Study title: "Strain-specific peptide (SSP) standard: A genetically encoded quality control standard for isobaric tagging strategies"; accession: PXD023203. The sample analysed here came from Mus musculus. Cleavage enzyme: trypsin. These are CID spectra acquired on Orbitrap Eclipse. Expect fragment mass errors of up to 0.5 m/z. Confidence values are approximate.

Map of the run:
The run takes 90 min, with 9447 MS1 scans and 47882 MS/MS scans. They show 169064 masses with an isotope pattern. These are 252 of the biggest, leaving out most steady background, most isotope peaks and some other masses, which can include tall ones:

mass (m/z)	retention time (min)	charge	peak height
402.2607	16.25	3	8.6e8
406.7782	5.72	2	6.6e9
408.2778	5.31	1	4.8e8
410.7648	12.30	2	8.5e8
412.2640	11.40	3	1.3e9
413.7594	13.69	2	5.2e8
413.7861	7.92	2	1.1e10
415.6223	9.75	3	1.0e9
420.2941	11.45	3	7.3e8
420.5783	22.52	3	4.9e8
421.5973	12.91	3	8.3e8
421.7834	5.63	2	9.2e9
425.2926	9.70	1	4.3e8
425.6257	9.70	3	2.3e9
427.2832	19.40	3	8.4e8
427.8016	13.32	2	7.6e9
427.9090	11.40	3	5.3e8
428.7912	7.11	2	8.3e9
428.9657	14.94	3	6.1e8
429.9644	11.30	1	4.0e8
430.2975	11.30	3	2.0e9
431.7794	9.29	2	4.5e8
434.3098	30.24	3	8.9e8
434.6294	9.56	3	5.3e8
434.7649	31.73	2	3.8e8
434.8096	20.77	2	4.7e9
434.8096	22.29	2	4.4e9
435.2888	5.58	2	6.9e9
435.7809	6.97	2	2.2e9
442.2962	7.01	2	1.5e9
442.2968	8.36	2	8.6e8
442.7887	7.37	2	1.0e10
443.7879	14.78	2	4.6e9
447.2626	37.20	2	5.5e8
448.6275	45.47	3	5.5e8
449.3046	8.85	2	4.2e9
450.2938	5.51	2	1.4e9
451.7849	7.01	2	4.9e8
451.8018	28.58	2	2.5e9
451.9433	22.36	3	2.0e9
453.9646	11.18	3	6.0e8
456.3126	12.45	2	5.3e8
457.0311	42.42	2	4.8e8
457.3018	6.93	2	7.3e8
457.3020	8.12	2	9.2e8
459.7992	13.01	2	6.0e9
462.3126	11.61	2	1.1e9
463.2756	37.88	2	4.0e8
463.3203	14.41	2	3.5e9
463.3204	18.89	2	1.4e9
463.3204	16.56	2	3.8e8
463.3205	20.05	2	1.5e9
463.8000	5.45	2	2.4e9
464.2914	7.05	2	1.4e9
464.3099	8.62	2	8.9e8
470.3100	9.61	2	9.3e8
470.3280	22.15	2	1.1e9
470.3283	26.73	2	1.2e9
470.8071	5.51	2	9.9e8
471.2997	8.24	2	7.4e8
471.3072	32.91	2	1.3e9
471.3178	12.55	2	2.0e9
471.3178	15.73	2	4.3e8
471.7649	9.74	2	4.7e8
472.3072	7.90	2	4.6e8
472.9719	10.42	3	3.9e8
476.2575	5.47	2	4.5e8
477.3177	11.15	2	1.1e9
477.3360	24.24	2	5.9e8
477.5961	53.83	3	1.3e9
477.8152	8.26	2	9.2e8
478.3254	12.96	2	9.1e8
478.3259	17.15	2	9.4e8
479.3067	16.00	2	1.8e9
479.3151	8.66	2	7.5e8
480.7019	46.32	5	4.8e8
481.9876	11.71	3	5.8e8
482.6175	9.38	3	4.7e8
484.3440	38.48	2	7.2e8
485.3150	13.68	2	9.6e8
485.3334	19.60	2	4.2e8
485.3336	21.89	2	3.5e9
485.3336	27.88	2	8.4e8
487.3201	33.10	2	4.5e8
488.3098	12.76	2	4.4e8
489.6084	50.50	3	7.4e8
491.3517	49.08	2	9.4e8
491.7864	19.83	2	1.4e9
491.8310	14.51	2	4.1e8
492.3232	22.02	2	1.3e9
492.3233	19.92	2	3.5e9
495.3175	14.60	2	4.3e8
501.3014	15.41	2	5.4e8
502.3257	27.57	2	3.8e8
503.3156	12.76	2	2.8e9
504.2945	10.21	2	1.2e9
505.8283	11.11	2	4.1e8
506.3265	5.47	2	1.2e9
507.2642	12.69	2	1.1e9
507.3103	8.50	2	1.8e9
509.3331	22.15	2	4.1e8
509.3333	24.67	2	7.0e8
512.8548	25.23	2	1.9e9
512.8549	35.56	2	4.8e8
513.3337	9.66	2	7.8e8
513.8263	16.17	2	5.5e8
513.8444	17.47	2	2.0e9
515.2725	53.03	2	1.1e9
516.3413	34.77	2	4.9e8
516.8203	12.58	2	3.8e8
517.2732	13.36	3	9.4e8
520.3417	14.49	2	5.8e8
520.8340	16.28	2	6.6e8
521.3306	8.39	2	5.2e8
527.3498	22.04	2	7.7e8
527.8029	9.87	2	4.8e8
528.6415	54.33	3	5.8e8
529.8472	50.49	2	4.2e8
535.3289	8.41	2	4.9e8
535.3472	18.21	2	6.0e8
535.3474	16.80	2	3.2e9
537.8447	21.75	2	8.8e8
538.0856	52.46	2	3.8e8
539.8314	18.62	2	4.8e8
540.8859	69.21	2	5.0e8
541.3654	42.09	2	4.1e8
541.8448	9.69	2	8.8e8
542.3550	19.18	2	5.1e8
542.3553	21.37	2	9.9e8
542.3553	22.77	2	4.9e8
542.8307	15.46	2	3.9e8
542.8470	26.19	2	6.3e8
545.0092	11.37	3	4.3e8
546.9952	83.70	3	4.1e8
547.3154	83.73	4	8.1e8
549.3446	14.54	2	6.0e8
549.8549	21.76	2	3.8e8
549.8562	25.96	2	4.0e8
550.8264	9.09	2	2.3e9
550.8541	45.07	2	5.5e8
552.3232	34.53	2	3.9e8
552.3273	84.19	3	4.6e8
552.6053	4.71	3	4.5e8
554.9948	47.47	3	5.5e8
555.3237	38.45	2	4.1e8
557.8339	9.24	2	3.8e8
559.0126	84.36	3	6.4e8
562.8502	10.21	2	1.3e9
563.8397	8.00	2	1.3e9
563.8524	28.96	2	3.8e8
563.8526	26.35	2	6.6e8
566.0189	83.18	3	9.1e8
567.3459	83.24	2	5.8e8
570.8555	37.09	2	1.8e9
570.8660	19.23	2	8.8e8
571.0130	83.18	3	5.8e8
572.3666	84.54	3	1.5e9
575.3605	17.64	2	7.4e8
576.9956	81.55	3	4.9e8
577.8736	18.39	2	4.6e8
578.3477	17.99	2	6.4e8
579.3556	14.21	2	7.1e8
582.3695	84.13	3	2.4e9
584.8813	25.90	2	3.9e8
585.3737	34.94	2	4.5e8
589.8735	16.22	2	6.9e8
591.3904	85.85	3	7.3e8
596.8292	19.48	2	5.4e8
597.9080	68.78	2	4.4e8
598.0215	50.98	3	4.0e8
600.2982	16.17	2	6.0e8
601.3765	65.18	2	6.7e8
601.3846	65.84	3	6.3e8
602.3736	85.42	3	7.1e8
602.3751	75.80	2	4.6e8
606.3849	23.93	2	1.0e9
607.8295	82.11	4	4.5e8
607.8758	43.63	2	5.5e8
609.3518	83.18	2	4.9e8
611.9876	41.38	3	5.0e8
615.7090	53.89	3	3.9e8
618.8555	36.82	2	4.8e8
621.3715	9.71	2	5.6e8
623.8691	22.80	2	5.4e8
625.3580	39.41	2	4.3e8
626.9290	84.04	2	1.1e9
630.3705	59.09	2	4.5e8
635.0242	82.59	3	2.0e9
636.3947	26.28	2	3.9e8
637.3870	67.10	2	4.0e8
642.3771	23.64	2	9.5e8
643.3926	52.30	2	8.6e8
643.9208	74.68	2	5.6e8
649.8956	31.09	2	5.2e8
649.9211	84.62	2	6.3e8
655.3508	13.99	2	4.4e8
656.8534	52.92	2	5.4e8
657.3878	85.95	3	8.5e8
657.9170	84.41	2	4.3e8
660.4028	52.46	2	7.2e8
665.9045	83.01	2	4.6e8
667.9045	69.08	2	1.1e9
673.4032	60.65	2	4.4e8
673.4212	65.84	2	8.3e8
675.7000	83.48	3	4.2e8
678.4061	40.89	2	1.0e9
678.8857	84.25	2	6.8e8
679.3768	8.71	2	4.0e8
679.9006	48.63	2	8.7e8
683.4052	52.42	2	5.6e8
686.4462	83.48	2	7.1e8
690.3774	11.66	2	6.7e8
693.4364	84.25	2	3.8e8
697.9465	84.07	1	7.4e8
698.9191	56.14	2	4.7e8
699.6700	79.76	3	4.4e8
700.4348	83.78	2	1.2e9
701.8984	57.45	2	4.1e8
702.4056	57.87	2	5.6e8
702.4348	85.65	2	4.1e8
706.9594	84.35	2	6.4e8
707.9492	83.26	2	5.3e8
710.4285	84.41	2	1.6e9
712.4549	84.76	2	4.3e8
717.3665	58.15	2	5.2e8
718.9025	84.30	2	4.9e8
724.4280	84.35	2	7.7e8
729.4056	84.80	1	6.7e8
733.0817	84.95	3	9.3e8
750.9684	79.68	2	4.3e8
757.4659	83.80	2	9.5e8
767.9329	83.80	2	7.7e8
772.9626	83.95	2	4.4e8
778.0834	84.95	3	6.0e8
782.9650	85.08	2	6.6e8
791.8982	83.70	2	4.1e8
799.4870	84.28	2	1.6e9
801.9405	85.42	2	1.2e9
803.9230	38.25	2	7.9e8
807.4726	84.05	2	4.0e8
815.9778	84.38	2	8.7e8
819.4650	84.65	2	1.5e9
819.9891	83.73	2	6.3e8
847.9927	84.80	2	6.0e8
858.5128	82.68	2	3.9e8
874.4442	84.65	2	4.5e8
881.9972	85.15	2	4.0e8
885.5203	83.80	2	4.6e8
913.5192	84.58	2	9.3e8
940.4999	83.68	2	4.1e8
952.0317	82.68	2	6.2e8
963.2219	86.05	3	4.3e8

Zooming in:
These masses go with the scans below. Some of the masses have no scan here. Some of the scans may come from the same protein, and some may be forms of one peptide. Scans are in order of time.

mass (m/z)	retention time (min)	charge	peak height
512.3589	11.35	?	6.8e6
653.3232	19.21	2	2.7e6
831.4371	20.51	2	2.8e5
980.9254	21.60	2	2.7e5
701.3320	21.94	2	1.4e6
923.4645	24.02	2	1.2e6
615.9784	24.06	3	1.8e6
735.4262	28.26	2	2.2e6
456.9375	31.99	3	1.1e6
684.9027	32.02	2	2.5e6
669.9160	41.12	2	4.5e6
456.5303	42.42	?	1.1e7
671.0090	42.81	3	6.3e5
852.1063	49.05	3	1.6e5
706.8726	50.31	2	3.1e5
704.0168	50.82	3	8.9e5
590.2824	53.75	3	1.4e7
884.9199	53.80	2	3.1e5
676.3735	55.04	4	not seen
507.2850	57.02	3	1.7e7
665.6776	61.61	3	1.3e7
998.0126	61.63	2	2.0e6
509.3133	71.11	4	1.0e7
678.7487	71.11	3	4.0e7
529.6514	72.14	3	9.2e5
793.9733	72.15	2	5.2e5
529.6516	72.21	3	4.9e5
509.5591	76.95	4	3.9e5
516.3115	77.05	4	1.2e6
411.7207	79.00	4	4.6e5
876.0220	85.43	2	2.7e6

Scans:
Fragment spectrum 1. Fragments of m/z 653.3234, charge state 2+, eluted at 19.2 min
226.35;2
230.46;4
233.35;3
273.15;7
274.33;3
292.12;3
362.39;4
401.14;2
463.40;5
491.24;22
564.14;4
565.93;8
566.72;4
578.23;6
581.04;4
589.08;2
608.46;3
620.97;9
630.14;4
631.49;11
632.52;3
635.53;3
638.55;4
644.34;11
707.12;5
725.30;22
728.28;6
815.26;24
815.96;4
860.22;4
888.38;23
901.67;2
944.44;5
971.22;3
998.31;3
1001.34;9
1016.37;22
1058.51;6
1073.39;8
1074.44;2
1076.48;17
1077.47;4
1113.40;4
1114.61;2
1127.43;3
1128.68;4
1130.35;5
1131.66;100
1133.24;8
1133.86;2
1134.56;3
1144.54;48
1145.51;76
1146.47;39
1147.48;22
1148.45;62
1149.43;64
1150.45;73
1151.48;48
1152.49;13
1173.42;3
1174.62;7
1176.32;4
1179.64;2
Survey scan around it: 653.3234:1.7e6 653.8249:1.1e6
Ions assigned: [(728.28, "y5+"), (815.26, "y6+ +S"), (944.44, "y7+ +E"), (491.24, "b2+ +[+304.2071]-GE"), (578.23, "b3+ +S"), (725.30, "b4+ +F"), (888.38, "b5+ +Y"), (1016.37, "b6+ +Q"), (1131.66, "b7+ +D"), (273.15, "y2-NH3+"), (401.14, "y3-NH3+"), (564.14, "y4-NH3+"), (1113.40, "b7-H2O+"), (644.34, "prec-H2O++")]
Proposed peptides:
* [+304.2071]-GESFYQDR	99%

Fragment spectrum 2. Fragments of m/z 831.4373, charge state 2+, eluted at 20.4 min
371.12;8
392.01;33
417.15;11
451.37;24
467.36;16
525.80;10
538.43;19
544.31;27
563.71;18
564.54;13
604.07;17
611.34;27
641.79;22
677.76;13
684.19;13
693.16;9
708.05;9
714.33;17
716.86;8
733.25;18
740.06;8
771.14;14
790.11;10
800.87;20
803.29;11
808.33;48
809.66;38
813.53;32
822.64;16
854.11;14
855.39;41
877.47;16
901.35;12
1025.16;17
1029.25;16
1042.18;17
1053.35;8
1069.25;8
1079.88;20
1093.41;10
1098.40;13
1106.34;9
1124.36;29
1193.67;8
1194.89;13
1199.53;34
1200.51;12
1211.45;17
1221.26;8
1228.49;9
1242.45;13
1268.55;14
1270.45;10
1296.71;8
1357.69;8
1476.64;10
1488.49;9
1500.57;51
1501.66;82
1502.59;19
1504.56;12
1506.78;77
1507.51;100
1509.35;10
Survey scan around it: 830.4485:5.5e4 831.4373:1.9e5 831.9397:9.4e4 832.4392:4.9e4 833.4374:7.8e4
Ions assigned: [(451.37, "y1+ +K[+304.2071]"), (538.43, "y2+ +S"), (1098.40, "y7+"), (1199.53, "y8+ +T"), (1270.45, "y9+ +A"), (392.01, "b1+ +[+304.2071]-S"), (693.16, "b4+ +ATE"), (808.33, "b5+ +D"), (1053.35, "b7+ +NM"), (1124.36, "b8+ +A"), (1211.45, "b9+ +S"), (1106.34, "b8-H2O+"), (1193.67, "b9-H2O+"), (822.64, "prec-H2O++"), (1200.51, "y8+ isotope")]
Proposed peptides:
* [+304.2071]-SATEDNMASK[+304.2071]	99%

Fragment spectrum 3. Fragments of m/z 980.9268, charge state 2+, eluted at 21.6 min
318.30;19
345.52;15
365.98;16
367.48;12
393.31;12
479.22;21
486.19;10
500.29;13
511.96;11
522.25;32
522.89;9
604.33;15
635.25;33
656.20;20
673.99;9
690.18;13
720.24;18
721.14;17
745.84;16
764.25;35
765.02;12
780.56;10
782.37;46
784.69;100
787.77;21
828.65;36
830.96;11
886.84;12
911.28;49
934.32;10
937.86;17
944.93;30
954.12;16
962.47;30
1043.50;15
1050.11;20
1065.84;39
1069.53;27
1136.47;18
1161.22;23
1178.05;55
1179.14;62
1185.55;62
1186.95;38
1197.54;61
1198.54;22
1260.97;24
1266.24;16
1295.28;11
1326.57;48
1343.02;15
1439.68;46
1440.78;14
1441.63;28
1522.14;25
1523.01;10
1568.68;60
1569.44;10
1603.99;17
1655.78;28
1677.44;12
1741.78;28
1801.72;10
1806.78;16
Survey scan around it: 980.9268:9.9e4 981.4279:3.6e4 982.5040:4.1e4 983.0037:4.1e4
Ions assigned: [(393.31, "y4+"), (522.25, "y5+ +E"), (635.25, "y6+ +L"), (764.25, "y7+ +E"), (479.22, "b2+ +[+304.2071]-SS"), (782.37, "b5+ +SSE"), (911.28, "b6+ +E"), (1069.53, "b8+ +AS"), (1197.54, "b9+ +Q"), (1326.57, "b10+ +E"), (1439.68, "b11+ +L"), (1568.68, "b12+ +E"), (1655.78, "b13+ +S"), (1198.54, "b9+ isotope"), (1440.78, "b11+ isotope")]
Proposed peptides:
* [+304.2071]-SSSSEEASQELESDDG	99%

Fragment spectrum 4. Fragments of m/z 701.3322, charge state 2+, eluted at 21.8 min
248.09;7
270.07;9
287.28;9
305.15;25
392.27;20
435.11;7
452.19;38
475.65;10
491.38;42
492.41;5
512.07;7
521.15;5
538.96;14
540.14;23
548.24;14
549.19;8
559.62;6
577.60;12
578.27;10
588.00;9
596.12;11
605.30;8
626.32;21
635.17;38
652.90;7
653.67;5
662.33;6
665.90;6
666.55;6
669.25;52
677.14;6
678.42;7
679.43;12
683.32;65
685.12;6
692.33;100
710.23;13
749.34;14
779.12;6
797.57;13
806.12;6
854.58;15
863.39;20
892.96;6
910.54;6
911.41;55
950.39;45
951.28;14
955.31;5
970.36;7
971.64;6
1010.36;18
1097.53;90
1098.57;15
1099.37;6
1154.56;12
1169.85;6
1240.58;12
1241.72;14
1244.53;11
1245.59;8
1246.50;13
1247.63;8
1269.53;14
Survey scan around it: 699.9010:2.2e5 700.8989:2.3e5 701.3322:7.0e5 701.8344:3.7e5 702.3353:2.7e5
Ions assigned: [(248.09, "y2+ +DN"), (305.15, "y3+ +G"), (452.19, "y4+ +F"), (538.96, "y5+ +S"), (596.12, "y6+ +G"), (710.23, "y8+ +GG"), (911.41, "y11+ +GGS"), (1010.36, "y12+ +V"), (392.27, "b1+ +[+304.2071]-S"), (491.38, "b2+ +V"), (548.24, "b3+ +G"), (605.30, "b4+ +G"), (749.34, "b6+ +SG"), (863.39, "b8+ +GG"), (950.39, "b9+ +S"), (1097.53, "b10+ +F"), (1154.56, "b11+ +G"), (1269.53, "b12+ +D"), (435.11, "y4-NH3+"), (521.15, "y5-H2O+"), (578.27, "y6-H2O+"), (779.12, "y9-H2O+"), (492.41, "b2+ isotope"), (951.28, "b9+ isotope"), (1098.57, "b10+ isotope")]
Proposed peptides:
* [+304.2071]-SVGGSGGGSFGDN	99%

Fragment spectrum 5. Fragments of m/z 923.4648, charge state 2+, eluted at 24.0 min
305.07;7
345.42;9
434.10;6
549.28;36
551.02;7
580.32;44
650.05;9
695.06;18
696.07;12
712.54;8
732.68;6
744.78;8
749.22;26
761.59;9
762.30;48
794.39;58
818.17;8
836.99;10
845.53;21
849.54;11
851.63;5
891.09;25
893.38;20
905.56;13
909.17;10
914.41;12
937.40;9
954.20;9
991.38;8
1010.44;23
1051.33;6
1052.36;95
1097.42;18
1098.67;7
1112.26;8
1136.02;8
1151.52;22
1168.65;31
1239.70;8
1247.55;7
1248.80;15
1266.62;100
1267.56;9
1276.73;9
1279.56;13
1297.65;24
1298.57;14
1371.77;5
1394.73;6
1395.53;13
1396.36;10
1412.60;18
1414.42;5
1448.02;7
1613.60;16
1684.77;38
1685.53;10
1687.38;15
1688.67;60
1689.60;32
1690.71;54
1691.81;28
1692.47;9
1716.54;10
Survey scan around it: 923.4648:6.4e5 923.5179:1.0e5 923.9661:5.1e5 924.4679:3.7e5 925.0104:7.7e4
Ions assigned: [(580.32, "y2+ +EK[+304.2071]"), (794.39, "y4+ +VD"), (1010.44, "y6+ +TD"), (1097.42, "y7+ +S"), (1168.65, "y8+ +A"), (1297.65, "y9+ +E"), (1412.60, "y10+ +D"), (434.10, "b1+ +[+304.2071]-E"), (549.28, "b2+ +D"), (749.22, "b4+ +EA"), (937.40, "b6+ +ST"), (1052.36, "b7+ +D"), (1151.52, "b8+ +V"), (1266.62, "b9+ +D"), (1395.53, "b10+ +E"), (1279.56, "y9-H2O+"), (1394.73, "y10-H2O+"), (818.17, "b5-H2O+"), (914.41, "prec-H2O++"), (1267.56, "b9+ isotope"), (1298.57, "y9+ isotope"), (1396.36, "b10+ isotope")]
Proposed peptides:
* [+304.2071]-EDEASTDVDEK[+304.2071]	99%

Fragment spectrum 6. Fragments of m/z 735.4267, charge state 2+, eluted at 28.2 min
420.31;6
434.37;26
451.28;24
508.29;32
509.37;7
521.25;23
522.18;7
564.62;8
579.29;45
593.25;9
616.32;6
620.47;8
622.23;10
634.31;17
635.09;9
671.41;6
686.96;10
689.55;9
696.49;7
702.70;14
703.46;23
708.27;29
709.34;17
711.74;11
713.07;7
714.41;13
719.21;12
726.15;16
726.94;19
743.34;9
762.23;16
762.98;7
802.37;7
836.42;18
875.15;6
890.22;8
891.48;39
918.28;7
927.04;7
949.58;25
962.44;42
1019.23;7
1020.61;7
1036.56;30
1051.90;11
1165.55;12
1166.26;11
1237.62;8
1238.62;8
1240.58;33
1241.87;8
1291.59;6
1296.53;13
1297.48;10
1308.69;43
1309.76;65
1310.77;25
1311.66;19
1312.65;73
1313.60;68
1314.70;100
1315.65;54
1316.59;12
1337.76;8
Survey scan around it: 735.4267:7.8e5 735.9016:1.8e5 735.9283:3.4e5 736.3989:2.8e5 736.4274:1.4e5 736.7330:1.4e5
Ions assigned: [(451.28, "y1+ +K[+304.2071]"), (508.29, "y2+ +G"), (579.29, "y3+ +A"), (708.27, "y4+ +E"), (836.42, "y5+ +Q"), (949.58, "y6+ +L"), (1036.56, "y7+ +S"), (521.25, "b2+ +[+304.2071]-ES"), (634.31, "b3+ +L"), (891.48, "b5+ +QE"), (962.44, "b6+ +A"), (616.32, "b3-H2O+"), (509.37, "y2+ isotope"), (522.18, "b2+ isotope"), (709.34, "y4+ isotope")]
Proposed peptides:
* [+304.2071]-ESLQEAGK[+304.2071]	99%

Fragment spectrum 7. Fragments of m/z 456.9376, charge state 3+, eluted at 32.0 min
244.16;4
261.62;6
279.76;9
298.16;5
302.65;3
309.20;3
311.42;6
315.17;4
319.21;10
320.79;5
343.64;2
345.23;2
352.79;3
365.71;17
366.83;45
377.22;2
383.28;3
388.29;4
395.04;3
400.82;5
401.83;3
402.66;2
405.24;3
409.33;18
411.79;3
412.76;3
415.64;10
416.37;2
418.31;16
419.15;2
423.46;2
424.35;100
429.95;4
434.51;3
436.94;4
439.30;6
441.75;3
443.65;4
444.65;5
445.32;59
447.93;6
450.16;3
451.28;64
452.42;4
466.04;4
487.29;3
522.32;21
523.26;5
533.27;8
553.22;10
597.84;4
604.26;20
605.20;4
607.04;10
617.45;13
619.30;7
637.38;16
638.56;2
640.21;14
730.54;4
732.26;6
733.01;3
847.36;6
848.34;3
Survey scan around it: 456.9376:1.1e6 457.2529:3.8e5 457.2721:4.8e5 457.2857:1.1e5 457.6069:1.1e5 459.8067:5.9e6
Ions assigned: [(451.28, "y1+ +K[+304.2071]"), (522.32, "y2+ +A"), (637.38, "y3+ +D"), (319.21, "y3++"), (383.28, "y4++ +Q"), (418.31, "b1+ +[+304.2071]-I"), (533.27, "b2+ +S[+27.9949]"), (604.26, "b3+ +A"), (366.83, "b4++ +Q"), (847.36, "b5+ +D"), (424.35, "b5++"), (619.30, "y3-H2O+"), (415.64, "b5-H2O++ or b5-NH3++"), (419.15, "b1+ isotope"), (452.42, "y1+ isotope"), (523.26, "y2+ isotope"), (605.20, "b3+ isotope"), (638.56, "y3+ isotope"), (848.34, "b5+ isotope")]
Proposed peptides:
* [+304.2071]-IS[+27.9949]AQDAK[+304.2071]	90%

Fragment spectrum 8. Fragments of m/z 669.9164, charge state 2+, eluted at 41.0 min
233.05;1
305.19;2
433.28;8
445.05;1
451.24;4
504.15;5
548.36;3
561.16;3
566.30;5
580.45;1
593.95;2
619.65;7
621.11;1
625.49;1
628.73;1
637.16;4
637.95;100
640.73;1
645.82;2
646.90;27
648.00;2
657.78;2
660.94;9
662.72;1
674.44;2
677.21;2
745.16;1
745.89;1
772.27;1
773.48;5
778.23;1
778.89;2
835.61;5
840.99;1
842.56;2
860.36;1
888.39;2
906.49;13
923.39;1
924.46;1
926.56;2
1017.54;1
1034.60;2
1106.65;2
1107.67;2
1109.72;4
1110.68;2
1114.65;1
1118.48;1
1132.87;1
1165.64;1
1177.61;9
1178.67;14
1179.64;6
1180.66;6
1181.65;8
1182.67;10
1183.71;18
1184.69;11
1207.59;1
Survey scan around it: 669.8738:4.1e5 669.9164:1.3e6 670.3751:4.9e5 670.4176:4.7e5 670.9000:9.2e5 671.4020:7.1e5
Ions assigned: [(451.24, "y1+ +K[+304.2071]"), (566.30, "y2+ +S[+27.9949]"), (835.61, "y5+ +GLV"), (906.49, "y6+ +A"), (504.15, "b2+ +[+304.2071]-QA"), (561.16, "b3+ +G"), (773.48, "b5+ +LV"), (548.36, "y2-H2O+"), (660.94, "prec-H2O++")]
Proposed peptides:
* [+304.2071]-QAGLVS[+27.9949]K[+304.2071]	90%

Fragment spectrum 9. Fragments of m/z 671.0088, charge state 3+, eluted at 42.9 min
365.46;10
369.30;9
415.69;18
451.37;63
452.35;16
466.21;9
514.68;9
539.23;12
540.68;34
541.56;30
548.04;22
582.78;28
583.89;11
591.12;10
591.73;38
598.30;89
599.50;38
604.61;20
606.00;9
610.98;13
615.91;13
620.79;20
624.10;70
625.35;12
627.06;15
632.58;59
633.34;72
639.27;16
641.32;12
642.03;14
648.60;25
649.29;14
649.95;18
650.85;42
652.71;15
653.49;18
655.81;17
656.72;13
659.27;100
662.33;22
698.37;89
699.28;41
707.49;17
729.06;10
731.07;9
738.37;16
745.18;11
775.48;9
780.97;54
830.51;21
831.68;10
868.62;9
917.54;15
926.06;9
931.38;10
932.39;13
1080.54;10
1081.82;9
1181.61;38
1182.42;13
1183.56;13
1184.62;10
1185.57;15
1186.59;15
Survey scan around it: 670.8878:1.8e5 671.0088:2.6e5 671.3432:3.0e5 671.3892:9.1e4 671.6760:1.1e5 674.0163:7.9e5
Ions assigned: [(451.37, "y1+ +K[+304.2071]"), (598.30, "y2+ +M[+15.9949]"), (365.46, "y3++ +M"), (830.51, "y4+ +T"), (931.38, "y5+ +T"), (548.04, "y6++ +Y"), (917.54, "b6+"), (1080.54, "b7+ +Y"), (540.68, "b7++"), (1181.61, "b8+ +T"), (591.73, "b8++"), (642.03, "b9++ +T"), (707.49, "b10++ +M"), (780.97, "b11++ +M[+15.9949]"), (698.37, "b10-H2O++"), (775.48, "a5+"), (452.35, "y1+ isotope"), (599.50, "y2+ isotope"), (831.68, "y4+ isotope"), (1182.42, "b8+ isotope")]
Proposed peptides:
* [+304.2071]-ENPSANYTTMM[+15.9949]K[+304.2071]	95%

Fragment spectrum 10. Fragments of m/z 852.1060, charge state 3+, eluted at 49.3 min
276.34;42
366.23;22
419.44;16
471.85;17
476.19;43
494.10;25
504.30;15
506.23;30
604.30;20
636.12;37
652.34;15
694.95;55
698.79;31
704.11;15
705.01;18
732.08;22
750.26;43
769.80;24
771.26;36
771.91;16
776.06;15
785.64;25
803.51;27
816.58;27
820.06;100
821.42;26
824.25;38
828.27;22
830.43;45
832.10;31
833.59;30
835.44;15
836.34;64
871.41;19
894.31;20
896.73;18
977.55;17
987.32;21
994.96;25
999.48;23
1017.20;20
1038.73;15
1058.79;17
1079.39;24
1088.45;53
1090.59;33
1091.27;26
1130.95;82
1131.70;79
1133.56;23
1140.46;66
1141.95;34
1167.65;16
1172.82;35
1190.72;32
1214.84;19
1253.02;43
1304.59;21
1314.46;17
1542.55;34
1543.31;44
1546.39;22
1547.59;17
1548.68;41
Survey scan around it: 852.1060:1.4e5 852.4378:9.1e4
Ions assigned: [(276.34, "y2+ +TR"), (476.19, "y4+ +TV"), (1079.39, "y11+"), (504.30, "b3+ +[+304.2071]-AAG"), (987.32, "b9+"), (694.95, "b14++"), (824.25, "b17++ +SGS[+27.9949]"), (1140.46, "b24++"), (1190.72, "b25++ +T"), (871.41, "b8-NH3+"), (894.31, "b19-H2O++"), (1130.95, "b24-H2O++"), (604.30, "a5+")]
Proposed peptides:
* [+304.2071]-AAGGAGAQVGGSISSGS[+27.9949]SASSVTVTR	15%
* [+304.2071]-AAGGAGAQVGGSISS[+27.9949]GSSASSVTVTR	10%
* other	75%

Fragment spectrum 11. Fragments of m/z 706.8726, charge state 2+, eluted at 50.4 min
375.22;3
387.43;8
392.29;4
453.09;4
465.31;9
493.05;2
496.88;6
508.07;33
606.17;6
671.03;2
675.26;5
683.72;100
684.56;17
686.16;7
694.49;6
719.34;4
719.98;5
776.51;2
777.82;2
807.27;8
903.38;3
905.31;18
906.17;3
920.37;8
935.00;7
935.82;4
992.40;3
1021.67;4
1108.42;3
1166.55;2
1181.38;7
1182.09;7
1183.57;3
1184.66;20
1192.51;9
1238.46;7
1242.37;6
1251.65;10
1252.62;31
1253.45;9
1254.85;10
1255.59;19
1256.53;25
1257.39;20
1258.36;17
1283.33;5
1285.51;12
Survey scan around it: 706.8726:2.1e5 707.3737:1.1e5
Ions assigned: [(508.07, "y4+"), (807.27, "y7+ +IGE"), (920.37, "y8+ +I"), (493.05, "b2+ +[+304.2071]-ST"), (606.17, "b3+ +I"), (719.34, "b4+ +I"), (905.31, "b6+ +GE"), (992.40, "b7+ +S"), (1238.46, "b9+ +MS[+27.9949]"), (903.38, "y8-NH3+"), (465.31, "a2+"), (906.17, "b6+ isotope")]
Proposed peptides:
* [+304.2071]-STIIGESMS[+27.9949]R	80%
* [+304.2071]-STIIGES[+27.9949]MSR	10%

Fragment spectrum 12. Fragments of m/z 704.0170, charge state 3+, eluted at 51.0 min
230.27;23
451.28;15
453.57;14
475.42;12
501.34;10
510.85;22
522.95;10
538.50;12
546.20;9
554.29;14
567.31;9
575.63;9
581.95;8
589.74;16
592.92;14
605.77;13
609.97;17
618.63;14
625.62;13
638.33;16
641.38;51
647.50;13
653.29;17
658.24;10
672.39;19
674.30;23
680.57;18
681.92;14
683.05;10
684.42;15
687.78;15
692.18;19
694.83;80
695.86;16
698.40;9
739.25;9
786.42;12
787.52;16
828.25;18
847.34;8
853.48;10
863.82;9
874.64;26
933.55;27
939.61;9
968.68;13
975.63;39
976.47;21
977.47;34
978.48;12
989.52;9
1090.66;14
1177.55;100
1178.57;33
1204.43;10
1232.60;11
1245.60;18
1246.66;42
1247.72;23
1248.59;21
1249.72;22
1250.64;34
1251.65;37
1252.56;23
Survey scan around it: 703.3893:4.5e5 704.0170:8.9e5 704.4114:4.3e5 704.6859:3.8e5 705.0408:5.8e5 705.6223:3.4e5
Ions assigned: [(674.30, "y5+"), (787.52, "y6+ +L"), (874.64, "y7+ +S"), (1090.66, "y9+ +SE"), (1204.43, "y10+ +N"), (658.24, "b3+ +[+304.2071]-SHE"), (510.85, "b6++ +FTN"), (554.29, "b7++ +S"), (847.34, "b12++"), (968.68, "b14++ +LE"), (609.97, "b8-H2O++"), (501.34, "a2+"), (653.29, "y11++ or b9-H2O++"), (698.40, "prec-H2O+++")]
Proposed peptides:
* [+304.2071]-SHEFTNSESLEQLER	90%

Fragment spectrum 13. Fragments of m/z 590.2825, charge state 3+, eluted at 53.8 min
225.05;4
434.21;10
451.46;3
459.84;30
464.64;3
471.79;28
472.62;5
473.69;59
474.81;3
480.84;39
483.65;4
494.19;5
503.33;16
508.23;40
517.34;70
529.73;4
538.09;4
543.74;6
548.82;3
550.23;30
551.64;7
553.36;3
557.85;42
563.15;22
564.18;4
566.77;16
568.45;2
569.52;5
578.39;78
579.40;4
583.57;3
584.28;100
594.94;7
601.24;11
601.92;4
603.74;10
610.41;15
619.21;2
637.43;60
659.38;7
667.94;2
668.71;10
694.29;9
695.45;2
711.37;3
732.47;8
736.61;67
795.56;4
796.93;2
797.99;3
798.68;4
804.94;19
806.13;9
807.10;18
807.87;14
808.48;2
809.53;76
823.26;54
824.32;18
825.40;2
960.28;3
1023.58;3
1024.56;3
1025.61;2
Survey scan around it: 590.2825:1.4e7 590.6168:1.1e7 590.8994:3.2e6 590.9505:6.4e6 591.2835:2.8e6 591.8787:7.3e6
Ions assigned: [(550.23, "y4+"), (637.43, "y5+ +S"), (823.26, "y7+ +SV"), (480.84, "y8++ +H"), (603.74, "y10++ +MD"), (668.71, "y11++ +E"), (434.21, "b1+ +[+304.2071]-E"), (563.15, "b2+ +E"), (694.29, "b3+ +M"), (809.53, "b4+ +D"), (473.69, "b5++ +H"), (517.34, "b6++ +S"), (566.77, "b7++ +V"), (610.41, "b8++ +S"), (732.47, "b10++ +PF"), (797.99, "b11++ +M"), (619.21, "y5-H2O+"), (471.79, "y8-H2O++"), (508.23, "b6-H2O++"), (557.85, "b7-H2O++"), (601.24, "b8-H2O++"), (584.28, "prec-H2O+++"), (564.18, "b2+ isotope"), (695.45, "b3+ isotope"), (824.32, "y7+ isotope")]
Proposed peptides:
* [+304.2071]-EEMDHSVSPFMR	99%

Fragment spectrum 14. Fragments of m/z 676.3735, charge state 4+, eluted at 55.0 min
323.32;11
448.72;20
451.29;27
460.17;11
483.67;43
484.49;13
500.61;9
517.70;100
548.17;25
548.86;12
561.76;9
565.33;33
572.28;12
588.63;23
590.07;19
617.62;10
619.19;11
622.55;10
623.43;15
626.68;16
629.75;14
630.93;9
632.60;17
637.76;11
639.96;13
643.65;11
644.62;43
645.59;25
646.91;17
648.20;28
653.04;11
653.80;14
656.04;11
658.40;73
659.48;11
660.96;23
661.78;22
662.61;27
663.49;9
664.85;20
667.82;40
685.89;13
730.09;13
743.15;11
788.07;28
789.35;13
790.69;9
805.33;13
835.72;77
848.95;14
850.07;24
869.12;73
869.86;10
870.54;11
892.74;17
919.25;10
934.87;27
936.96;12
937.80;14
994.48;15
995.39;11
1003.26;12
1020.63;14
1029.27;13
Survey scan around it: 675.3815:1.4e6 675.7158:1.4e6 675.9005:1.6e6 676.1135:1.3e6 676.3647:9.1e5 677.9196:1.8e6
Ions assigned: [(451.29, "y1+ +K[+304.2071]"), (548.17, "y2+ +P"), (483.67, "y6++"), (835.72, "y12++"), (892.74, "y13++ +N"), (460.17, "b5++"), (517.70, "b6++ +N"), (743.15, "b10++"), (869.12, "b12++ +HD")]
Proposed peptides:
* [+304.2071]-QTFTHNPLLQHDPSHPPK[+304.2071]	98%

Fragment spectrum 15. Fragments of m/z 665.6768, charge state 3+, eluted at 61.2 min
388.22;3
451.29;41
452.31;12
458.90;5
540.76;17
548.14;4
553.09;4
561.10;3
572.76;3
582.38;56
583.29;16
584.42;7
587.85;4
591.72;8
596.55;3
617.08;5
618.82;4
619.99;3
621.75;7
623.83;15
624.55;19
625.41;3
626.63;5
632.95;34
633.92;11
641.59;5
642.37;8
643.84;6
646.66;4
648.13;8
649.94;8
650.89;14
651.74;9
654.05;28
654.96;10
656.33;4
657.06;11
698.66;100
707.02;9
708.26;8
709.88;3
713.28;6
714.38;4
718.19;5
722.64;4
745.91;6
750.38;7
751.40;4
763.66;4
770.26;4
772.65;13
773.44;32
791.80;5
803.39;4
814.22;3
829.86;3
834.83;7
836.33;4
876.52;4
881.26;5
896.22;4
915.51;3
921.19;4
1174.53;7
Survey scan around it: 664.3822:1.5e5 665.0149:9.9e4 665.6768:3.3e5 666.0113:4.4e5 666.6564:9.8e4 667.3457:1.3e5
Against scan 9, the neutral mass is about 16.00 Da lighter. Shared peaks include scan 9's b7++, b8++ and y1+. Moved by the same mass: that scan's y2+ to 582.38, y5+ to 915.51.
Ions assigned: [(451.29, "y1+ +K[+304.2071]"), (582.38, "y2+ +M"), (713.28, "y3+ +M"), (915.51, "y5+ +TT"), (803.39, "b5+"), (540.76, "b7++ +NY"), (591.72, "b8++ +T"), (698.66, "b10-H2O++"), (772.65, "y11-H2O++ or b11++"), (452.31, "y1+ isotope"), (583.29, "y2+ isotope")]
Proposed peptides:
* [+304.2071]-ENPSANYTTMMK[+304.2071]	99%

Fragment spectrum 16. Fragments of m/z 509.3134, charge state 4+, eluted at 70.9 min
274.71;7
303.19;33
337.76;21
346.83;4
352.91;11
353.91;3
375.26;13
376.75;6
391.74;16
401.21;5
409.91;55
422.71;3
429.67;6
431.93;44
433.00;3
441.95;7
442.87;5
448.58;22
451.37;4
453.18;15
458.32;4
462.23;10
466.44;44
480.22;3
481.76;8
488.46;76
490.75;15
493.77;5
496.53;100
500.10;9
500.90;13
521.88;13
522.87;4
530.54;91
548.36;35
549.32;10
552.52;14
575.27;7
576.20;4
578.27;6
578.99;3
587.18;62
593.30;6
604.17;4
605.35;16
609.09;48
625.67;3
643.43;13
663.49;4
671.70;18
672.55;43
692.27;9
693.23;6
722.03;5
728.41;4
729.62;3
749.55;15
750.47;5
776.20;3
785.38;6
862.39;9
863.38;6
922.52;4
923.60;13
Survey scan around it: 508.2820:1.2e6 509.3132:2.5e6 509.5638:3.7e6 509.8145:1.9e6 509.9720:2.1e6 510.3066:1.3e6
Ions assigned: [(451.37, "y1+ +K[+304.2071]"), (548.36, "y2+ +P"), (352.91, "y3++ +R"), (409.91, "y4++ +N"), (466.44, "y5++ +L"), (530.54, "y6++ +Q"), (587.18, "y7++ +I"), (391.74, "y7+++"), (643.43, "y8++ +L"), (448.58, "y9+++ +G"), (593.30, "b3+ +[+304.2071]-NSS"), (692.27, "b4+ +V"), (749.55, "b5+ +G"), (375.26, "b5++"), (862.39, "b6+ +L"), (431.93, "b6++"), (488.46, "b7++ +I"), (552.52, "b8++ +Q"), (609.09, "b9++ +L"), (575.27, "b3-H2O+"), (549.32, "y2+ isotope"), (750.47, "b5+ isotope"), (863.38, "b6+ isotope")]
Proposed peptides:
* [+304.2071]-NSSVGLIQLNRPK[+304.2071]	99%

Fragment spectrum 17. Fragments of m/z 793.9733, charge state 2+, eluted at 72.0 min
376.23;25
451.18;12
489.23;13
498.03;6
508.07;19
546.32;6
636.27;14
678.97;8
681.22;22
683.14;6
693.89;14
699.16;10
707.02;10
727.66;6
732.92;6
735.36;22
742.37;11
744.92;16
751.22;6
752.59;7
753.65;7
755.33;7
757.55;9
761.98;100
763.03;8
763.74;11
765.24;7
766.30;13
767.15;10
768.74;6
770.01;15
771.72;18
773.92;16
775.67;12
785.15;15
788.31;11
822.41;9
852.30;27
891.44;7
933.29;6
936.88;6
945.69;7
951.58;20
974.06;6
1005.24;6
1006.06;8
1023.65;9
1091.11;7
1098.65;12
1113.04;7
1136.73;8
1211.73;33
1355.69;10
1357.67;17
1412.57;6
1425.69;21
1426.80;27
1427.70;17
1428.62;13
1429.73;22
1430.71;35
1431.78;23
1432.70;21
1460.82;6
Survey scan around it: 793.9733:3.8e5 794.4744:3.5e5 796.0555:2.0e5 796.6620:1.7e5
Ions assigned: [(451.18, "y1+ +K[+304.2071]"), (508.07, "y2+ +G"), (765.24, "y4+ +EQ"), (852.30, "y5+ +S"), (1098.65, "y7+ +FV"), (1211.73, "y8+ +L"), (376.23, "b1+ +[+304.2071]-A"), (489.23, "b2+ +L"), (735.36, "b4+ +FV"), (822.41, "b5+ +S"), (1136.73, "b8+ +EQG"), (636.27, "y3+ or b3+"), (951.58, "y6+ or b6+"), (785.15, "prec-H2O++")]
Proposed peptides:
* [+304.2071]-ALFVSEQGK[+304.2071]	99%

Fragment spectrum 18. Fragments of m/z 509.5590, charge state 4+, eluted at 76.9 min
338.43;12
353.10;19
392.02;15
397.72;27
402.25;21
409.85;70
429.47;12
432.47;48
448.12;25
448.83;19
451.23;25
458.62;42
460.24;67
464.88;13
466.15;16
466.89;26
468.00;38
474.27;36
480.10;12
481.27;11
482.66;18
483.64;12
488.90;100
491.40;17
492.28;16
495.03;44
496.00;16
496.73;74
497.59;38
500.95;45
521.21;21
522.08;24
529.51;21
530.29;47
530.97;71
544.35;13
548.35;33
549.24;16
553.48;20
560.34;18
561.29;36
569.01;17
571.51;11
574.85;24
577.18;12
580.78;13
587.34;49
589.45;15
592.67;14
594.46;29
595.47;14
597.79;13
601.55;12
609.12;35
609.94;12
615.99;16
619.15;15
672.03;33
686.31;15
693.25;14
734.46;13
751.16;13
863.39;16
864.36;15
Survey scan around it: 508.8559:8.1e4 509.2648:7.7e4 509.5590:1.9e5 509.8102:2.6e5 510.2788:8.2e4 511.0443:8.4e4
Compared with scan 16, the neutral mass is about 0.98 Da heavier. Shared peaks include that scan's b7++, y1+, y2+, y4++ and y7++.
Ions assigned: [(451.23, "y1+ +K[+304.2071]"), (548.35, "y2+ +P"), (409.85, "y4++ +NR"), (587.34, "y7++ +IQL"), (672.03, "y9++ +GL"), (693.25, "b4+"), (863.39, "b6+ +GL"), (432.47, "b6++"), (488.90, "b7++ +I"), (530.29, "y6++ or y2-H2O+"), (549.24, "y2+ isotope")]
Proposed peptides:
* [+304.2071]-N[+0.9840]SSVGLIQLNRPK[+304.2071]	95%

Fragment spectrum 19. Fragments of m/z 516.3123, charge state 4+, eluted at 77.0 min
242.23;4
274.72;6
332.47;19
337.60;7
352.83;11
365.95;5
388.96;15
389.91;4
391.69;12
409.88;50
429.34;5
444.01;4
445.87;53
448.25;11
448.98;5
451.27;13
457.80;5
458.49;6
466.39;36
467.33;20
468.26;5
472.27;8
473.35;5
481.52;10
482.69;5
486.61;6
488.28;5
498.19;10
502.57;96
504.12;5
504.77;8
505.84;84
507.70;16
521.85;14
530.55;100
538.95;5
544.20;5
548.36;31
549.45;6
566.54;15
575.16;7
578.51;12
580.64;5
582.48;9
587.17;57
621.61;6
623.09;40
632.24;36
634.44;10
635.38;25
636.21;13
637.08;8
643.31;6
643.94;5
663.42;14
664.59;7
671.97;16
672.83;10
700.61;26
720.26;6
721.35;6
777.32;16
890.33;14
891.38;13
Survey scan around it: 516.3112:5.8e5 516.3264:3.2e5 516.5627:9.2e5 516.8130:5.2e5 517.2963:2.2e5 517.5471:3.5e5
Relative to scan 16, the neutral mass is about 28.00 Da heavier. Shared peaks include scan 16's y2+, y3++, y4++, y5++, y6++, y7++, y7+++ and y8++. Shifted by that mass, divided by the ion's charge: scan 16's b4+ to 720.26, b5+ to 777.32, b6+ to 890.33, b6++ to 445.87, b7++ to 502.57.
Ions assigned: [(451.27, "y1+ +K[+304.2071]"), (548.36, "y2+ +P"), (352.83, "y3++ +R"), (409.88, "y4++ +N"), (466.39, "y5++ +L"), (530.55, "y6++ +Q"), (587.17, "y7++ +I"), (391.69, "y7+++"), (643.31, "y8++ +L"), (671.97, "y9++ +G"), (481.52, "y10+++ +V"), (720.26, "b4+"), (777.32, "b5+ +G"), (890.33, "b6+ +L"), (445.87, "b6++"), (502.57, "b7++ +I"), (566.54, "b8++ +Q"), (623.09, "b9++ +L"), (488.28, "b2-H2O+"), (549.45, "y2+ isotope")]
Proposed peptides:
* [+304.2071]-NSS[+27.9949]VGLIQLNRPK[+304.2071]	65%
* [+304.2071]-NS[+27.9949]SVGLIQLNRPK[+304.2071]	20%

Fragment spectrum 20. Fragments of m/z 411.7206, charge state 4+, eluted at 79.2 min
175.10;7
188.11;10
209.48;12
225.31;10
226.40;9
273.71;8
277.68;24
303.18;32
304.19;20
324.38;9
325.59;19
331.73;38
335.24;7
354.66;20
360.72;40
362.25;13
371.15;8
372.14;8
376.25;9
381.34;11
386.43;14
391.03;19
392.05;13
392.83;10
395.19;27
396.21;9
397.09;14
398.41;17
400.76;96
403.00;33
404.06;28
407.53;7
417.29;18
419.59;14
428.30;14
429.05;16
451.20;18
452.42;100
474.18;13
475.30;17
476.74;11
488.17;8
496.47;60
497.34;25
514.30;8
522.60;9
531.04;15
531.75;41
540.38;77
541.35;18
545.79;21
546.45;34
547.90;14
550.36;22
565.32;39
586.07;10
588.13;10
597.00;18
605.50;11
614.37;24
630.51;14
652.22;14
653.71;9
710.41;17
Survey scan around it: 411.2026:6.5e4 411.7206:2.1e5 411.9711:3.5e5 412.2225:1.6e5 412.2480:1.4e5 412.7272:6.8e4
Ions assigned: [(175.10, "y1+ +R"), (417.29, "y3+ +IT[+27.9949]"), (335.24, "y5++ +DH"), (428.30, "y6++ +W"), (496.47, "y7++ +H"), (331.73, "y7+++"), (540.38, "y8++ +S"), (360.72, "y8+++"), (597.00, "y9++ +L"), (452.42, "b1+ +[+304.2071]-F"), (565.32, "b2+ +L"), (545.79, "b6++"), (614.37, "b7++ +H"), (407.53, "prec-H2O++++")]
Proposed peptides:
* [+304.2071]-FLSHWDHIT[+27.9949]R	90%

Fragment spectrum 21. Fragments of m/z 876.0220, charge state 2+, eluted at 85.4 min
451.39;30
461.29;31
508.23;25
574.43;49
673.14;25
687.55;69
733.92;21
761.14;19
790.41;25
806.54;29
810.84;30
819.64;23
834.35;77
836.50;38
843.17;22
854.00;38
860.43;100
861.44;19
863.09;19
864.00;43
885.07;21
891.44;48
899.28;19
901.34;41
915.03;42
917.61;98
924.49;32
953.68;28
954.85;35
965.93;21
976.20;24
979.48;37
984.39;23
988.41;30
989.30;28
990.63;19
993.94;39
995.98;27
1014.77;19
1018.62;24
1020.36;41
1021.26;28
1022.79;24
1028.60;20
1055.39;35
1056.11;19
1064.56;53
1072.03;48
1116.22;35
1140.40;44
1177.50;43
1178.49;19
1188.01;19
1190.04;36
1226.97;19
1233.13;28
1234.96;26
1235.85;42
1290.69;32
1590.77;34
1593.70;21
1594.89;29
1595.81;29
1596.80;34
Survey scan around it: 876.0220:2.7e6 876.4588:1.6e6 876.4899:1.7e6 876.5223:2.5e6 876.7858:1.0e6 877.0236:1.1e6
Ions assigned: [(451.39, "y1+ +K[+304.2071]"), (891.44, "y5+"), (860.43, "b5+"), (988.41, "y6+ or b6+"), (861.44, "b5+ isotope")]
Proposed peptides:
* [+304.2071]-TLFPPQPQSK[+304.2071]	60%
* other	40%

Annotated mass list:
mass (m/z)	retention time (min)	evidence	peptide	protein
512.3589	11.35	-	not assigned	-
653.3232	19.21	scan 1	[+304.2071]-GESFYQDR	Rars1
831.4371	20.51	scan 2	[+304.2071]-SATEDNMASK[+304.2071]	Bhmt2
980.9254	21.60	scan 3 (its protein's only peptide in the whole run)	[+304.2071]-SSSSEEASQELESDDG	Pid1 (rests on one peptide)
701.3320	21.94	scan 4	[+304.2071]-SVGGSGGGSFGDN	Lmna
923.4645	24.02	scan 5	[+304.2071]-EDEASTDVDEK[+304.2071]	Slc16a1
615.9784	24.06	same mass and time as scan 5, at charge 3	[+304.2071]-EDEASTDVDEK[+304.2071]	Slc16a1
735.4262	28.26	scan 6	[+304.2071]-ESLQEAGK[+304.2071]	Slc16a1
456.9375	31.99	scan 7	[+304.2071]-IS[+27.9949]AQDAK[+304.2071]	Echs1
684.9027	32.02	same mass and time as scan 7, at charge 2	[+304.2071]-IS[+27.9949]AQDAK[+304.2071]	Echs1
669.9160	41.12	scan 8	[+304.2071]-QAGLVS[+27.9949]K[+304.2071]	Echs1
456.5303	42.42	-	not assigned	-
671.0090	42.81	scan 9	[+304.2071]-ENPSANYTTMM[+15.9949]K[+304.2071]	Sult1d1
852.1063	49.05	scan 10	[+304.2071]-AAGGAGAQVGGSISSGS[+27.9949]SASSVTVTR (only a guess)	Lmna, if the peptide is right
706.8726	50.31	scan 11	[+304.2071]-STIIGESMS[+27.9949]R (site uncertain)	Rars1
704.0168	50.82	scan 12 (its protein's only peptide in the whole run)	[+304.2071]-SHEFTNSESLEQLER	Parp12 (rests on one peptide)
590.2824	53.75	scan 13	[+304.2071]-EEMDHSVSPFMR	Sult1d1
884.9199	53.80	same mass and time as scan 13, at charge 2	[+304.2071]-EEMDHSVSPFMR	Sult1d1
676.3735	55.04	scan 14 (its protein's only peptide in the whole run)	[+304.2071]-QTFTHNPLLQHDPSHPPK[+304.2071]	Oxa1l (rests on one peptide)
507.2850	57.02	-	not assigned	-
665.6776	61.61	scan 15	[+304.2071]-ENPSANYTTMMK[+304.2071]	Sult1d1
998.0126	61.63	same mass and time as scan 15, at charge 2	[+304.2071]-ENPSANYTTMMK[+304.2071]	Sult1d1
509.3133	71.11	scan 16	[+304.2071]-NSSVGLIQLNRPK[+304.2071]	Echs1
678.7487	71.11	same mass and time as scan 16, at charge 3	[+304.2071]-NSSVGLIQLNRPK[+304.2071]	Echs1
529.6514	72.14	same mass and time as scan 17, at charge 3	[+304.2071]-ALFVSEQGK[+304.2071]	Cfb
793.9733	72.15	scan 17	[+304.2071]-ALFVSEQGK[+304.2071]	Cfb
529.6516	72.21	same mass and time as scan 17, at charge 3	[+304.2071]-ALFVSEQGK[+304.2071]	Cfb
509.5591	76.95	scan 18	[+304.2071]-N[+0.9840]SSVGLIQLNRPK[+304.2071]	Echs1
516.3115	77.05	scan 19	[+304.2071]-NSS[+27.9949]VGLIQLNRPK[+304.2071] (site uncertain)	Echs1
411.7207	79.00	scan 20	[+304.2071]-FLSHWDHIT[+27.9949]R	Echs1
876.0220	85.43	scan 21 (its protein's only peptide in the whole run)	[+304.2071]-TLFPPQPQSK[+304.2071] (uncertain)	Znf609, if the peptide is right (rests on one peptide)

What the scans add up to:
- Scans 1 and 11: 2 peptides of Arginine--tRNA ligase, cytoplasmic (Rars1, Q9D0I9). These scans cover residues 214-223 and 334-341 of its 660 residues.
- Scans 5 and 6: 2 peptides of Monocarboxylate transporter 1 (Slc16a1, P53986). These scans cover residues 212-219 and 457-467 of its 493 residues.
- Scans 7, 8, 16, 18, 19 and 20: 4 peptides of Enoyl-CoA hydratase, mitochondrial (Echs1, Q8BH95). These scans cover residues 44-56, 116-125 and 198-211 of its 290 residues.
- Scans 9, 13 and 15: 2 peptides of Sulfotransferase 1 family member D1 (Sult1d1, Q3UZZ6). These scans cover residues 234-257 of its 295 residues.